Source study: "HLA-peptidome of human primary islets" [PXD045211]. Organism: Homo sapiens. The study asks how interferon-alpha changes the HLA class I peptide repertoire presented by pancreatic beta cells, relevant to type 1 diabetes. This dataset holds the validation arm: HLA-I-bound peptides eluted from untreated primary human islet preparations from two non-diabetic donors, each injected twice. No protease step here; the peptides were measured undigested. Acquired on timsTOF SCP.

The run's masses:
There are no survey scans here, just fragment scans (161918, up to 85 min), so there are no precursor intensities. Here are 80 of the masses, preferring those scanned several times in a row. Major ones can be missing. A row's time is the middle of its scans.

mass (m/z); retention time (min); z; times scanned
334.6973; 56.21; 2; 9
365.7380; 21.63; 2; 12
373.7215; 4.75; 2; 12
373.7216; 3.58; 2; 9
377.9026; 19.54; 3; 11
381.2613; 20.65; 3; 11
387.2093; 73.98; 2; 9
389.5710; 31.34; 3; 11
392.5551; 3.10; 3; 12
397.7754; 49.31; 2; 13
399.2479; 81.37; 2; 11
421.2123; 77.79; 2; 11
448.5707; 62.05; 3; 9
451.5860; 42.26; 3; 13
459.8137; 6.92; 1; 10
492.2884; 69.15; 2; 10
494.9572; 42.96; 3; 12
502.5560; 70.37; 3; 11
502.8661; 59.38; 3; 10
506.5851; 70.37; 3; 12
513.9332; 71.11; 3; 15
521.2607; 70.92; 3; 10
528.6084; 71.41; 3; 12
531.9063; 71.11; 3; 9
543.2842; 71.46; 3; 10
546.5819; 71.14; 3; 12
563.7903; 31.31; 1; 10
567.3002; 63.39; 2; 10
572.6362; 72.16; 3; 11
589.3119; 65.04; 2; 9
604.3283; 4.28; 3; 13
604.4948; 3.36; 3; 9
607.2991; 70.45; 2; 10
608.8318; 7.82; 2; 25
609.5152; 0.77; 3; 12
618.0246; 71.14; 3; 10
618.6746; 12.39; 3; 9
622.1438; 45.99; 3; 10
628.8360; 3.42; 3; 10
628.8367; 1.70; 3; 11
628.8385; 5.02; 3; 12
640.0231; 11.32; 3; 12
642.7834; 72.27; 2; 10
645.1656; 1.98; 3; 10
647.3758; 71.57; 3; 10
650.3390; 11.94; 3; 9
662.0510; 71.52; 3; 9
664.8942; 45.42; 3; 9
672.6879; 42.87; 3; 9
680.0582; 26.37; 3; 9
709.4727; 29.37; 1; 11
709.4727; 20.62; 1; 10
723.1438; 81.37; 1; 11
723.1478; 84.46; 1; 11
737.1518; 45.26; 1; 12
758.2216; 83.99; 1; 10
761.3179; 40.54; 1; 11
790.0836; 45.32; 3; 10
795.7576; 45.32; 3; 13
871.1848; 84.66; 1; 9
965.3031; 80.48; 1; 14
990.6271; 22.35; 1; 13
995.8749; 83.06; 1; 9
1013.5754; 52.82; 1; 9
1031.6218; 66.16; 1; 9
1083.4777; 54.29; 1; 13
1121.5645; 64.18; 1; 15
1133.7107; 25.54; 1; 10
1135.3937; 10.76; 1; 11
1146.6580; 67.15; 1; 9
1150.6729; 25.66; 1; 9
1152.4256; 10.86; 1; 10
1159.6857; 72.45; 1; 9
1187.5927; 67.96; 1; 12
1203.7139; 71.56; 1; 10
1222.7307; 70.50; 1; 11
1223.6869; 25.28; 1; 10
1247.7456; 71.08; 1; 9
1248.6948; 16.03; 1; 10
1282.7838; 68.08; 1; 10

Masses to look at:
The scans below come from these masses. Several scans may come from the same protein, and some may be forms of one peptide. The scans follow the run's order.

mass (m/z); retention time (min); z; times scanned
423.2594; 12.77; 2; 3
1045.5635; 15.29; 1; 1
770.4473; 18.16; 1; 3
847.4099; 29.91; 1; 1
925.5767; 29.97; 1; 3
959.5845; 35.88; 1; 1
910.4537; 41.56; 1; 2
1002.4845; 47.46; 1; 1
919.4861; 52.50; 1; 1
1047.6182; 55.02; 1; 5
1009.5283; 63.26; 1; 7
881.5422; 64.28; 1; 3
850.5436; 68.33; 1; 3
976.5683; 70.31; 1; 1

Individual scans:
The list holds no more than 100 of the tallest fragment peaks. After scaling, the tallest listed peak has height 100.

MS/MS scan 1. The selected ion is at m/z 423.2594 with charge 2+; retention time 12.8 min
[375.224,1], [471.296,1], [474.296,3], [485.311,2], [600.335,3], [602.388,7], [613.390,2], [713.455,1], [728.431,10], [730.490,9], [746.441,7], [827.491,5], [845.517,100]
Best hit: no peptide assigned

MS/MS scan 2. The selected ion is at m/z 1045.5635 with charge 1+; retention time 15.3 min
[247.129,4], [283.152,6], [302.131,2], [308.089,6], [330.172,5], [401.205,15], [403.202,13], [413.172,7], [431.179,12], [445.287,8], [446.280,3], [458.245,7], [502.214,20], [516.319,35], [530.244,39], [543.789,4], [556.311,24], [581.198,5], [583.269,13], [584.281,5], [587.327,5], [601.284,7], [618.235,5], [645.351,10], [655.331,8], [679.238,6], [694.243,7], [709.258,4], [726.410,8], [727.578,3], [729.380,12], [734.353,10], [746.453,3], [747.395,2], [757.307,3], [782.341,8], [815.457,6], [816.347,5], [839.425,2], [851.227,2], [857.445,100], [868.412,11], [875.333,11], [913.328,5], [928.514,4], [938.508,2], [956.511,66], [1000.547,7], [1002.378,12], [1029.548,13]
Best hit: TEAVEAKQVA [99%]
Protein: Prohibitin 1 (PHB1, P35232)
Fragment assignments:
- 302.13: b3
- 401.21: b4
- 445.29: y4
- 516.32: y5
- 530.24: b5
- 583.27: b6-18
- 584.28: b6-18 isotope
- 601.28: b6
- 645.35: y6
- 726.41: y7-18
- 729.38: b7
- 815.46: y8
- 839.43: b8-18
- 857.45: b8
- 928.51: a9
- 938.51: b9-18
- 956.51: b9

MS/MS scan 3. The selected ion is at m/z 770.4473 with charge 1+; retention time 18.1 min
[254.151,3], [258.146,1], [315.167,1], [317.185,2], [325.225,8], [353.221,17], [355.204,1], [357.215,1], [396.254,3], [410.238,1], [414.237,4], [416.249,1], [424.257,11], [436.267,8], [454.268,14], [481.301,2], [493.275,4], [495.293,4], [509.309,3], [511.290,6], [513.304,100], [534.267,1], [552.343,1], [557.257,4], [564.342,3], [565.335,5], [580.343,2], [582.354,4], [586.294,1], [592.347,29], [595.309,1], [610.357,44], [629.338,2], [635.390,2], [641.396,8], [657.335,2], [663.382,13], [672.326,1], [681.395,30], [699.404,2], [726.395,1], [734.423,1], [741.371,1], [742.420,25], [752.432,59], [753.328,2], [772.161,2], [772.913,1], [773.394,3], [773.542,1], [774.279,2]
Best hit: EKPVGVAA [99%]
Protein: Genetic suppressor element 1 (GSE1, Q14687)
Fragment assignments:
- 254.15: internal PVG
- 258.15: b2
- 317.19: y4
- 325.23: internal KPV
- 353.22: internal PVGV
- 355.20: b3
- 416.25: y5
- 424.26: internal PVGVA
- 454.27: b4
- 493.28: b5-18
- 511.29: b5
- 513.30: y6
- 592.35: b6-18
- 610.36: b6
- 641.40: y7
- 663.38: b7-18
- 681.40: b7
- 752.43: precursor-18

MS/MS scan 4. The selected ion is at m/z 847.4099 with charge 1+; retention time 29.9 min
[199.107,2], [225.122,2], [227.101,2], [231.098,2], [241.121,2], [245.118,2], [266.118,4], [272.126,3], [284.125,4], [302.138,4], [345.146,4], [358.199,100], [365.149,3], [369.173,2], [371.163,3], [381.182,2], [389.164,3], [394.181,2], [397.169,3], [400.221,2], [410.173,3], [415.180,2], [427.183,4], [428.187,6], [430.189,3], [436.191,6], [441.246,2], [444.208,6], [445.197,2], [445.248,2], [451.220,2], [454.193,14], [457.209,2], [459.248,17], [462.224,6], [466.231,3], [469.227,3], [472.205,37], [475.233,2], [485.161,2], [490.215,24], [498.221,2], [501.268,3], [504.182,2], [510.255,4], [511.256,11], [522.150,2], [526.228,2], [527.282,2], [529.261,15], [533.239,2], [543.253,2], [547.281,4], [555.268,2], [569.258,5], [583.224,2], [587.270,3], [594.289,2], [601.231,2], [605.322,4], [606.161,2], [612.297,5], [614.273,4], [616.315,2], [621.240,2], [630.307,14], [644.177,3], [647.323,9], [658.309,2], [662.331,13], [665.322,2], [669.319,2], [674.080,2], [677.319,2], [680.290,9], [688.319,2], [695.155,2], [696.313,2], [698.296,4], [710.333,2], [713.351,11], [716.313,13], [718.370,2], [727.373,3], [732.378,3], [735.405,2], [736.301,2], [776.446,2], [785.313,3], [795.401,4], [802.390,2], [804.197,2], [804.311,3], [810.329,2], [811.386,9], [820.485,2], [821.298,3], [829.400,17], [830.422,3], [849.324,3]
Best hit: EATSTPEI [95%]
Protein: E3 ubiquitin-protein ligase RNF4 (RNF4, P78317)
Fragment assignments:
- 199.11: internal TP
- 227.10: internal PE
- 302.14: b3
- 358.20: y3
- 371.16: b4-18
- 389.16: b4
- 415.18: internal STPE
- 441.25: y4-18
- 459.25: y4
- 462.22: a5
- 472.21: b5-18
- 490.22: b5
- 569.26: b6-18
- 587.27: b6
- 647.32: y6
- 688.32: a7
- 698.30: b7-18
- 716.31: b7
- 718.37: y7
- 829.40: precursor-18

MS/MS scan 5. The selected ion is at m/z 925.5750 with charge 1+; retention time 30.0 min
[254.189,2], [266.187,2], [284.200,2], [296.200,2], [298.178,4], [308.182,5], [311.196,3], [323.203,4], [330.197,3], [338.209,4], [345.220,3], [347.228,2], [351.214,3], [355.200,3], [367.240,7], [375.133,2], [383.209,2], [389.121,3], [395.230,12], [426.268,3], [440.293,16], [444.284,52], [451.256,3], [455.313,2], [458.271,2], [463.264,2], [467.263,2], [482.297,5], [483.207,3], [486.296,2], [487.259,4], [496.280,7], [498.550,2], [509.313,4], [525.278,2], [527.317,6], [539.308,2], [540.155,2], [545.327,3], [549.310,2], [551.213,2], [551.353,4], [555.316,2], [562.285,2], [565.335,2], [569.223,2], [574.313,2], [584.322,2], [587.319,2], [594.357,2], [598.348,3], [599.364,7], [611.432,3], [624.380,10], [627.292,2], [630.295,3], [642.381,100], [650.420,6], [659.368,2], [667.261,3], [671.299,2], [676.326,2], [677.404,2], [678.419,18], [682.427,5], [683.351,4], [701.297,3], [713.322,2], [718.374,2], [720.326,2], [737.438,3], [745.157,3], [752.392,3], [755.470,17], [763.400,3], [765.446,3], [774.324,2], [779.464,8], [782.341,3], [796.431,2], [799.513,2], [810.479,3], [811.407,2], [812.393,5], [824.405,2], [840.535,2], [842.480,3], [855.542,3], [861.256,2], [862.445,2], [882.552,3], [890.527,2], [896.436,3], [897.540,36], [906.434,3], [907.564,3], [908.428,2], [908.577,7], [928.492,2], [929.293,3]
Best hit: AVLPTPVTK [99%]
Protein: Lysine-specific demethylase PHF2 (PHF2, O75151)
Fragment assignments:
- 284.20: b3
- 298.18: internal TPV
- 347.23: y3
- 395.23: internal PTPV
- 426.27: y4-18
- 444.28: y4
- 482.30: b5
- 496.28: internal PTPVT
- 527.32: y5-18
- 545.33: y5
- 624.38: y6-18
- 642.38: y6
- 650.42: a7
- 678.42: b7
- 755.47: y7
- 779.46: b8
- 907.56: precursor-18

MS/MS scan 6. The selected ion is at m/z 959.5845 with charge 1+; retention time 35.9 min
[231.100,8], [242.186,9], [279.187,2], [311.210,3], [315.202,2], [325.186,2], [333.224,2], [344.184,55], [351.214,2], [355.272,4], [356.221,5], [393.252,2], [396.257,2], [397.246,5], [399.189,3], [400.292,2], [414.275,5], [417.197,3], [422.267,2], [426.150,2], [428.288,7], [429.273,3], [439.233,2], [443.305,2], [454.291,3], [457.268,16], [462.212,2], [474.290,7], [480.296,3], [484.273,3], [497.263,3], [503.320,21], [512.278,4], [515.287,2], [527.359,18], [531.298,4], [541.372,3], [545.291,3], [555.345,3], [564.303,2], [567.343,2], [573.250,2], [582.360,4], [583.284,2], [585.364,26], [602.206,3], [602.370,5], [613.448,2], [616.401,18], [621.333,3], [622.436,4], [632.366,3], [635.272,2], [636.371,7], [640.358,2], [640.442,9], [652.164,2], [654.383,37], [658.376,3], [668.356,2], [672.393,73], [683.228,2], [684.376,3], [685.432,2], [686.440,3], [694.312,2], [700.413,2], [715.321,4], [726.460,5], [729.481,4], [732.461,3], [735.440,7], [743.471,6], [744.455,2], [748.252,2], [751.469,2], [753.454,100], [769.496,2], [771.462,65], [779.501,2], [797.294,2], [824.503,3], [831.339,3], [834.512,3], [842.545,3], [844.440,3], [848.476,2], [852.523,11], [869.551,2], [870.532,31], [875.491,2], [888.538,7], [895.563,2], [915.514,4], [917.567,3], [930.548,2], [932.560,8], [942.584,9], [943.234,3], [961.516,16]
Best hit: TEILKSVVA [99%]
Protein: Prohibitin 1 (PHB1, P35232)
Fragment assignments:
- 231.10: b2
- 242.19: internal LK
- 315.20: internal KSV
- 344.18: b3
- 355.27: internal ILK
- 356.22: internal EIL
- 414.28: internal KSVV
- 428.29: internal LKSV
- 429.27: a4
- 457.27: b4
- 503.32: y5
- 567.34: b5-18
- 585.36: b5
- 616.40: y6
- 654.38: b6-18
- 672.39: b6
- 729.48: y7
- 743.47: a7
- 753.45: b7-18
- 771.46: b7
- 842.55: a8
- 852.52: b8-18
- 870.53: b8

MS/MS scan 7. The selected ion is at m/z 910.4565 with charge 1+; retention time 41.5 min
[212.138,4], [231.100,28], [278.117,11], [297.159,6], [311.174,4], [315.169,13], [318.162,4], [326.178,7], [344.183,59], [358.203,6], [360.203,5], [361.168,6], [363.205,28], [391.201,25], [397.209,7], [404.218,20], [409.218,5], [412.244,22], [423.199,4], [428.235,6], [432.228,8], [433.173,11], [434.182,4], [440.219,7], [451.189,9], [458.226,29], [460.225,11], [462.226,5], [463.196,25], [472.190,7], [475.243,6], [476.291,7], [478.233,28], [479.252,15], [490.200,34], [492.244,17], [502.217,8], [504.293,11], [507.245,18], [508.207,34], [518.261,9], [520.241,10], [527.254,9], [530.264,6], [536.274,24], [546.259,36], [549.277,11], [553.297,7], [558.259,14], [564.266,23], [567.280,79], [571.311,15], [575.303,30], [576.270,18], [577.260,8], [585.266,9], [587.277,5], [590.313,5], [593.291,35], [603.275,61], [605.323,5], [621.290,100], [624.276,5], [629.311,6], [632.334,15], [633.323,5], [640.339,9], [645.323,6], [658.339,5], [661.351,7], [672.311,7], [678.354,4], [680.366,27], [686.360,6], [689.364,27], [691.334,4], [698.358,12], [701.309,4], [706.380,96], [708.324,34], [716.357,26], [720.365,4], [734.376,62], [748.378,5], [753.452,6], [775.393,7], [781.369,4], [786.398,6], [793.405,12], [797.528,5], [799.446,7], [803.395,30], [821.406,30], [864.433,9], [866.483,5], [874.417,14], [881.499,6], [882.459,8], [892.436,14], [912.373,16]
Best hit: TEIYGGLSA [99%]
Protein: Protein OSCP1 (OSCP1, Q8WVF1)
Fragment assignments:
- 231.10: b2
- 278.12: internal YGG
- 315.17: internal GGLS
- 344.18: b3
- 391.20: internal IYGG
- 404.22: y5
- 479.25: a4
- 507.25: b4
- 536.27: a5
- 546.26: b5-18
- 549.28: y6-18
- 564.27: b5
- 567.28: y6
- 593.29: a6
- 603.28: b6-18
- 621.29: b6
- 680.37: y7
- 706.38: a7
- 716.36: b7-18
- 734.38: b7
- 793.41: a8
- 803.40: b8-18
- 821.41: b8
- 892.44: precursor-18

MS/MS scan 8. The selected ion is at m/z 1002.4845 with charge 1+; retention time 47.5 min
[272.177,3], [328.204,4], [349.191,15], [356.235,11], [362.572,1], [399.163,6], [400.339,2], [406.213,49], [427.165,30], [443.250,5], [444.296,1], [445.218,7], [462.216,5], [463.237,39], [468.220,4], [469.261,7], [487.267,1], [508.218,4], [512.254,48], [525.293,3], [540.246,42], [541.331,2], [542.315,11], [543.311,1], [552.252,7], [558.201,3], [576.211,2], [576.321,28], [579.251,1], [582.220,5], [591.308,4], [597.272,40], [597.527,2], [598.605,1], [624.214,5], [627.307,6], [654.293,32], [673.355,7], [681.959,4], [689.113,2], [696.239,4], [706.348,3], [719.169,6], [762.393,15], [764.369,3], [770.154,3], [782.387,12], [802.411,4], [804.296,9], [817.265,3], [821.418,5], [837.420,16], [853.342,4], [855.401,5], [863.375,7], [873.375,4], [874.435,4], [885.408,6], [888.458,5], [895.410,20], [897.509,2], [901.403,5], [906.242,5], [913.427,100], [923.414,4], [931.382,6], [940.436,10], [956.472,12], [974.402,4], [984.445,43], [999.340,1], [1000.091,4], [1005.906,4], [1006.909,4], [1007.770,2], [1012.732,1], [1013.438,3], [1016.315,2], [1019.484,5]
Best hit: [-17.0265]-QEWIGGKMA [99%]
Protein: Probable helicase with zinc finger domain (HELZ, P42694)
Fragment assignments:
- 349.19: y3
- 356.24: internal IGGK
- 399.16: a3
- 406.21: y4
- 427.17: b3
- 463.24: y5
- 512.25: a4
- 540.25: b4
- 576.32: y6
- 579.25: b5-18
- 597.27: b5
- 654.29: b6
- 762.39: y7
- 764.37: b7-18
- 782.39: b7
- 895.41: b8-18
- 913.43: b8

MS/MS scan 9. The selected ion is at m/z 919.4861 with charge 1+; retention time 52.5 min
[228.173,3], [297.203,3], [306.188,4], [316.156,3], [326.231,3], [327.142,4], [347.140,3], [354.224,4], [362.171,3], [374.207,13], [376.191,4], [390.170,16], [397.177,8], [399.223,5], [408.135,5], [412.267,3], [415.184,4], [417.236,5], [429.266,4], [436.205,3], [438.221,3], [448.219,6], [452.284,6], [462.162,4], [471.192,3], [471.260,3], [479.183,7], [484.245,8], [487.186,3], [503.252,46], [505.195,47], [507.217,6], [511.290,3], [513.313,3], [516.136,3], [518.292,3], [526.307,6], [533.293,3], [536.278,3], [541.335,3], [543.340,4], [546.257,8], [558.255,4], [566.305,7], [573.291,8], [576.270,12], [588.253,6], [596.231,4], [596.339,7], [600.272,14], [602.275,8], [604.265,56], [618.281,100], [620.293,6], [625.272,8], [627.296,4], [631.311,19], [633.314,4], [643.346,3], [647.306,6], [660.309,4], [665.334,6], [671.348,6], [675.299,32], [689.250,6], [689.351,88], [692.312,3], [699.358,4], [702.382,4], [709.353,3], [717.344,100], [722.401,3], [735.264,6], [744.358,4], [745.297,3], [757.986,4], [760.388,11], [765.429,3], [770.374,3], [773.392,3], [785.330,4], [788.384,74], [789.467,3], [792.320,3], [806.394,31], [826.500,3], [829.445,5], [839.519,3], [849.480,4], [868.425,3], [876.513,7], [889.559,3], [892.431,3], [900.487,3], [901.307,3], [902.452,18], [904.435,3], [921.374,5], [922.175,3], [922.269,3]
Best hit: LPYEDVAI [99%]
Protein: Anaphase-promoting complex subunit 13 (ANAPC13, Q9BS18)
Fragment assignments:
- 374.21: b3
- 390.17: internal PYE
- 399.22: y4-18
- 408.14: internal YED
- 415.18: internal EDVA
- 417.24: y4
- 503.25: b4
- 505.20: internal PYED
- 507.22: internal YEDV
- 600.27: b5-18
- 604.27: internal PYEDV
- 618.28: b5
- 675.30: internal PYEDVA
- 689.35: a6
- 709.35: y6
- 717.34: b6
- 760.39: a7
- 770.37: b7-18
- 788.38: b7
- 806.39: y7
- 902.45: precursor-17

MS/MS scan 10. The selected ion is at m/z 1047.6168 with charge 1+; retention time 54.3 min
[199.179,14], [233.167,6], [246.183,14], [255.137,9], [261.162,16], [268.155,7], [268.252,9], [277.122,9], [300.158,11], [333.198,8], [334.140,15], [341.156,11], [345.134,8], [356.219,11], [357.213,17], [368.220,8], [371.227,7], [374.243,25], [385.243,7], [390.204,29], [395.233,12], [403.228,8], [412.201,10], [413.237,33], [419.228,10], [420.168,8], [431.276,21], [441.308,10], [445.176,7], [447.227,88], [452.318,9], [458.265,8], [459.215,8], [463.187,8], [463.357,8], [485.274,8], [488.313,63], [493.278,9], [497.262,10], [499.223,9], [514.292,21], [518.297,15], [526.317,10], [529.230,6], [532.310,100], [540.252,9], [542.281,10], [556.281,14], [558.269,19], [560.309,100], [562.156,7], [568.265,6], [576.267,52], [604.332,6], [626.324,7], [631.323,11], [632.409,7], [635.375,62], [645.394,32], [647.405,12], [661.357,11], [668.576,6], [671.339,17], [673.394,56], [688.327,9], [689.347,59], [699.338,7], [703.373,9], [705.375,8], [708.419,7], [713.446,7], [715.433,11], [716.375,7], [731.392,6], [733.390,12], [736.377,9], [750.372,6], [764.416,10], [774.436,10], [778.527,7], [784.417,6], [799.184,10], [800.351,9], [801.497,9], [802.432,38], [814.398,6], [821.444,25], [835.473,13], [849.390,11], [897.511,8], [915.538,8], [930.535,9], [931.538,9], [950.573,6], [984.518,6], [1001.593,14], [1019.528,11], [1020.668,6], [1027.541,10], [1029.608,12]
Best hit: LIGEFLEKV [99%]
Protein: mRNA cap guanine-N(7) methyltransferase (RNMT, O43148)
Fragment assignments:
- 199.18: a2
- 246.18: y2
- 300.16: internal IGE
- 334.14: internal GEF
- 357.21: y3-18
- 371.23: internal LEK
- 385.24: a4
- 390.20: internal EFL
- 395.23: b4-18
- 413.24: b4
- 447.23: internal IGEF
- 488.31: y4
- 518.30: internal FLEK
- 532.31: a5
- 560.31: b5
- 635.38: y5
- 645.39: a6
- 673.39: b6
- 764.42: y6
- 774.44: a7
- 784.42: b7-18
- 802.43: b7
- 821.44: y7
- 930.54: b8
- 931.54: b8 isotope
- 1029.61: precursor-18

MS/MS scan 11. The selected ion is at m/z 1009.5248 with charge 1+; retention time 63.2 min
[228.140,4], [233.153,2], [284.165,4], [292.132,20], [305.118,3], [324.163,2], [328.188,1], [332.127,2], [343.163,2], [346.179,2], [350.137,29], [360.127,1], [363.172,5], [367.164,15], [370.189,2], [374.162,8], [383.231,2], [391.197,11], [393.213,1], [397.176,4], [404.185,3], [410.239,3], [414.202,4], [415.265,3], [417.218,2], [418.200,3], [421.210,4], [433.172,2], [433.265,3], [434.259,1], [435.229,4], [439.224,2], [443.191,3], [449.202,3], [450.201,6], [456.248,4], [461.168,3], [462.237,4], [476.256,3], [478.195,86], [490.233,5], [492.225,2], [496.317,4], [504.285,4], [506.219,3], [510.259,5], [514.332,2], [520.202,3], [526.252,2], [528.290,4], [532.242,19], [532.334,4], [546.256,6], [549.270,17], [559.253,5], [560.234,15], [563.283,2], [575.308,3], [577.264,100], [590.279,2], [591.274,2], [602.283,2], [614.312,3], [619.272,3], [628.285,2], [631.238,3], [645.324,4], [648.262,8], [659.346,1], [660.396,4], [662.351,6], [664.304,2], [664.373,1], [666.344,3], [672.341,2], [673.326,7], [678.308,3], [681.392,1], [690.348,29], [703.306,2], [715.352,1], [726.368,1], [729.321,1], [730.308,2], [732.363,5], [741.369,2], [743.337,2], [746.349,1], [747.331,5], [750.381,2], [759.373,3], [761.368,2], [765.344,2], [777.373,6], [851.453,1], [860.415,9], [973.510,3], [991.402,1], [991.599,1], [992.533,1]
Best hit: DAYQVLSTL [99%]
Protein: Cohesin subunit SA-2 (STAG2, Q8N3U4)
Fragment assignments:
- 233.15: y2
- 292.13: internal YQ
- 350.14: b3
- 363.17: internal AYQ
- 391.20: internal YQV
- 415.27: y4-18
- 433.27: y4
- 450.20: a4
- 461.17: b4-17
- 462.24: internal AYQV
- 478.20: b4
- 504.29: internal YQVL
- 514.33: y5-18
- 532.33: y5
- 549.27: a5
- 559.25: b5-18
- 560.23: b5-17
- 577.26: b5
- 660.40: y6
- 662.35: a6
- 672.34: b6-18
- 673.33: b6-17
- 690.35: b6
- 759.37: b7-18
- 777.37: b7
- 860.42: b8-18

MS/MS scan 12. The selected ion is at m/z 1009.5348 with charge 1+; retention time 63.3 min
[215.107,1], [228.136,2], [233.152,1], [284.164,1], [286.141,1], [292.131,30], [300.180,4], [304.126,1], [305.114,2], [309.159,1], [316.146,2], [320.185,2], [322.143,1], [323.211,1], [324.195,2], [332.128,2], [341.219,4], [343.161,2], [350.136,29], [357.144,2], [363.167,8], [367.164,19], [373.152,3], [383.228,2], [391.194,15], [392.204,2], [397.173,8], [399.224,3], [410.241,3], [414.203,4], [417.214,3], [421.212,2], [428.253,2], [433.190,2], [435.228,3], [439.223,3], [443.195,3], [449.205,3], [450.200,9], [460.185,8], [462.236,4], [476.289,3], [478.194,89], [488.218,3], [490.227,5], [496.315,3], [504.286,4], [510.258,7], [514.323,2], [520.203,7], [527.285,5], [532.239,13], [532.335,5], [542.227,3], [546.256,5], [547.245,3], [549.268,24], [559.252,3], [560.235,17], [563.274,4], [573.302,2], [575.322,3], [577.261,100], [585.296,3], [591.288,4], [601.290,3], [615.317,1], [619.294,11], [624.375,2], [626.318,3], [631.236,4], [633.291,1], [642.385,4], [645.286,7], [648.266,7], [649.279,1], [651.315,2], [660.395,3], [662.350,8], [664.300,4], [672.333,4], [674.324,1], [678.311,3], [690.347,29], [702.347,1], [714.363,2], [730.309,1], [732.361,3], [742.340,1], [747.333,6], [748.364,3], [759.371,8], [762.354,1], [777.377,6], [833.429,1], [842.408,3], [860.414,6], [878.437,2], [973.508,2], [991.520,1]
Same precursor as scan 11 and at about the same time. The peaks in common include scan 11's b3, b4, b5, b6, b7, y2, y5 and y6.
Best hit: DAYQVLSTL [99%]
Protein: Cohesin subunit SA-2 (STAG2, Q8N3U4)
Fragment assignments:
- 228.14: internal QV
- 233.15: y2
- 292.13: internal YQ
- 320.19: y3
- 322.14: a3
- 341.22: internal QVL
- 350.14: b3
- 363.17: internal AYQ
- 391.19: internal YQV
- 392.20: internal YQV isotope
- 428.25: internal QVLS
- 450.20: a4
- 460.19: b4-18
- 462.24: internal AYQV
- 478.19: b4
- 504.29: internal YQVL
- 514.32: y5-18
- 532.34: y5
- 549.27: a5
- 559.25: b5-18
- 560.24: b5-17
- 577.26: b5
- 642.39: y6-18
- 660.40: y6
- 662.35: a6
- 672.33: b6-18
- 690.35: b6
- 759.37: b7-18
- 777.38: b7
- 860.41: b8-18
- 878.44: b8
- 991.52: precursor-18

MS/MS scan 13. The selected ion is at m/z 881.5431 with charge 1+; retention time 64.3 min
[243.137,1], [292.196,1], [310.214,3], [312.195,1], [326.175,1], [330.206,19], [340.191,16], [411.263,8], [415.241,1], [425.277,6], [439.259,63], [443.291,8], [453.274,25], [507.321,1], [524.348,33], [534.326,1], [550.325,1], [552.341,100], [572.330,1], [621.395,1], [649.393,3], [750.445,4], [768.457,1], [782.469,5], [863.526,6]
Best hit: VPIEIPTI [98%]
Protein: Large ribosomal subunit protein mL65 (MRPS30, Q9NP92)
Fragment assignments:
- 243.14: internal IE
- 310.21: b3
- 312.20: y3-18
- 330.21: y3
- 340.19: internal PIE
- 411.26: a4
- 425.28: y4-18
- 439.26: b4
- 443.29: y4
- 453.27: internal PIEI
- 524.35: a5
- 534.33: b5-18
- 550.33: internal PIEIP
- 552.34: b5
- 572.33: y5
- 621.40: a6
- 649.39: b6
- 750.45: b7
- 782.47: y7
- 863.53: precursor-18

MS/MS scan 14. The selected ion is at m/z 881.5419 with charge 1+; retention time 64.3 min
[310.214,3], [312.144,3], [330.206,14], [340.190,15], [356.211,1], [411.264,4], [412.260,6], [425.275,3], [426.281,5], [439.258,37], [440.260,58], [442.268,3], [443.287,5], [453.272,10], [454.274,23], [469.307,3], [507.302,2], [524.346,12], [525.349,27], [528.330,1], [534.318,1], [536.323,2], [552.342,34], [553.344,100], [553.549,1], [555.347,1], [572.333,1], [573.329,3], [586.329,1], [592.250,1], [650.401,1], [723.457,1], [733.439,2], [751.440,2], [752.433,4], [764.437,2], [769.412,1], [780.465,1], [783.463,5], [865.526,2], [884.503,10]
Same precursor as scan 13 and at about the same time. Shared peaks include scan 13's b3, b4, b5, y3, y4 and y5.
Best hit: VPIEIPTI [90%]
Protein: Large ribosomal subunit protein mL65 (MRPS30, Q9NP92)
Fragment assignments:
- 310.21: b3
- 330.21: y3
- 340.19: internal PIE
- 411.26: a4
- 425.28: y4-18
- 439.26: b4
- 443.29: y4
- 453.27: internal PIEI
- 524.35: a5
- 552.34: b5
- 572.33: y5

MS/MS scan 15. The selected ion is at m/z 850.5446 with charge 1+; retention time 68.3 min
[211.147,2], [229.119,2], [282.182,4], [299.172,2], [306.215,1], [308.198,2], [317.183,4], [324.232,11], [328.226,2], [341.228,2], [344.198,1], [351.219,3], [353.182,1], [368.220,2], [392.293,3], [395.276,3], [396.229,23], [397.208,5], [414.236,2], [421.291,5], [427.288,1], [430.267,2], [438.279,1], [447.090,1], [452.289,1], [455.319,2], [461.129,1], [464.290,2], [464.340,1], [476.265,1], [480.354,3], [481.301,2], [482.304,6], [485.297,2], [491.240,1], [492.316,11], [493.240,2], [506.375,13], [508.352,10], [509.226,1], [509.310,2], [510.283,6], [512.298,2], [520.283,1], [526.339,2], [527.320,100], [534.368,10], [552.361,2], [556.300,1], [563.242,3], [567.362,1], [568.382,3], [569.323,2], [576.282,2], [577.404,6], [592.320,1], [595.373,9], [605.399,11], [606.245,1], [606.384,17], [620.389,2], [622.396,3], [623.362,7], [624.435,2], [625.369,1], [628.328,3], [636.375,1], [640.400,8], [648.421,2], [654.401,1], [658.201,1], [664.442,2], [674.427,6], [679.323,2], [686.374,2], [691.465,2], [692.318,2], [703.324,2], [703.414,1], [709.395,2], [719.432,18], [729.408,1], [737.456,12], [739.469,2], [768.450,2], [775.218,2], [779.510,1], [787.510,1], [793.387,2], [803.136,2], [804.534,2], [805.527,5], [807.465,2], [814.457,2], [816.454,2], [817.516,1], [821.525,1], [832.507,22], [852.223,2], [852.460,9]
Best hit: LPLPLANI [99%]
Protein: Zinc finger protein 579 (ZNF579, Q8NAF0)
Fragment assignments:
- 211.15: b2
- 282.18: internal PLA
- 299.17: y3-18
- 308.20: internal PLP
- 317.18: y3
- 324.23: b3
- 396.23: internal PLAN
- 421.29: b4
- 430.27: y4
- 492.32: internal PLPLA
- 506.38: a5
- 510.28: y5-17
- 527.32: y5
- 534.37: b5
- 577.40: a6
- 605.40: b6
- 623.36: y6-17
- 640.40: y6
- 719.43: b7
- 737.46: y7
- 832.51: precursor-18

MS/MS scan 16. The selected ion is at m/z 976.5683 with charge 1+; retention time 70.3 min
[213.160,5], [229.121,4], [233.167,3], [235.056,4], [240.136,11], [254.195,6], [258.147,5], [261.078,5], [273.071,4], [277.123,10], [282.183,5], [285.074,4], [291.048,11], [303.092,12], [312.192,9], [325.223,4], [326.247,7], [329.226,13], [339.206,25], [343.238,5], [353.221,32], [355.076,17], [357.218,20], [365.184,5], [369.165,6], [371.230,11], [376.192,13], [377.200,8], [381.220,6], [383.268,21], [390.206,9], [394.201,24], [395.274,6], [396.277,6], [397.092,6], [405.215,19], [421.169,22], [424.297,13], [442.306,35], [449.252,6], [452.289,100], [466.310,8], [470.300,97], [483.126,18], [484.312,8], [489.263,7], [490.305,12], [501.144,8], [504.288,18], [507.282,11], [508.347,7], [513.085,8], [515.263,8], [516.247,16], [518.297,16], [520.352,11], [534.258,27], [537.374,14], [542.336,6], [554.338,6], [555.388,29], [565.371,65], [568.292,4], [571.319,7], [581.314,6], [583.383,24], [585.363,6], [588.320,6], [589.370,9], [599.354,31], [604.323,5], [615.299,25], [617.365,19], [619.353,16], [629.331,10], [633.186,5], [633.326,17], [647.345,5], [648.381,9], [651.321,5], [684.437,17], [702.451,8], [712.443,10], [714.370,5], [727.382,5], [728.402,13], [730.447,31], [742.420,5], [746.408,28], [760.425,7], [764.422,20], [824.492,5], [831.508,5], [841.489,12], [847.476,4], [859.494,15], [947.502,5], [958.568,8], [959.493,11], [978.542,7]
Best hit: VIIGSIFEV [99%]
Protein: Voltage-dependent P/Q-type calcium channel subunit alpha-1A (CACNA1A, O00555)
Fragment assignments:
- 213.16: b2
- 229.12: y2-18
- 240.14: internal IGS-18
- 258.15: internal IGS
- 326.25: b3
- 371.23: internal IIGS
- 376.19: y3-18
- 383.27: b4
- 390.21: internal IFE
- 394.20: y3
- 405.22: internal GSIF
- 442.31: a5
- 452.29: b5-18
- 470.30: b5
- 489.26: y4-18
- 507.28: y4
- 555.39: a6
- 565.37: b6-18
- 583.38: b6
- 633.33: y6-18
- 702.45: a7
- 712.44: b7-18
- 730.45: b7
- 746.41: y7-18
- 764.42: y7
- 831.51: a8
- 841.49: b8-18
- 859.49: b8
- 958.57: precursor-18

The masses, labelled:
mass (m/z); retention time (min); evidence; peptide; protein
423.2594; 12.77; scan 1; unassigned; -
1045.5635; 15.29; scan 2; TEAVEAKQVA; PHB1
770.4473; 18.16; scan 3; EKPVGVAA; GSE1
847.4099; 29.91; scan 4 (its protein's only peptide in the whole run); EATSTPEI; RNF4 (rests on one peptide)
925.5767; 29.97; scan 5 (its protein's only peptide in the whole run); AVLPTPVTK; PHF2 (rests on one peptide)
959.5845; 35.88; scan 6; TEILKSVVA; PHB1
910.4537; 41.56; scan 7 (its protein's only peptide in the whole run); TEIYGGLSA; OSCP1 (rests on one peptide)
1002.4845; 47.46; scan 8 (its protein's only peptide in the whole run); [-17.0265]-QEWIGGKMA; HELZ (rests on one peptide)
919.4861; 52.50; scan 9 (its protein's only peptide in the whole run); LPYEDVAI; ANAPC13 (rests on one peptide)
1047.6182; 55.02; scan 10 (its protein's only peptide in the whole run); LIGEFLEKV; RNMT (rests on one peptide)
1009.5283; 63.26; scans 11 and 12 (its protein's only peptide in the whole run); DAYQVLSTL; STAG2 (rests on one peptide)
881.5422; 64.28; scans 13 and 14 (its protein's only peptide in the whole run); VPIEIPTI; MRPS30 (rests on one peptide)
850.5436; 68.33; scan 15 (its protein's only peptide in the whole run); LPLPLANI; ZNF579 (rests on one peptide)
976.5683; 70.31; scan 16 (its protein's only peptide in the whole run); VIIGSIFEV; CACNA1A (rests on one peptide)

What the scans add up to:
- Scans 2 and 6: 2 peptides of Prohibitin 1 (PHB1, P35232). These scans cover residues 124-132 and 180-189 of its 272 residues.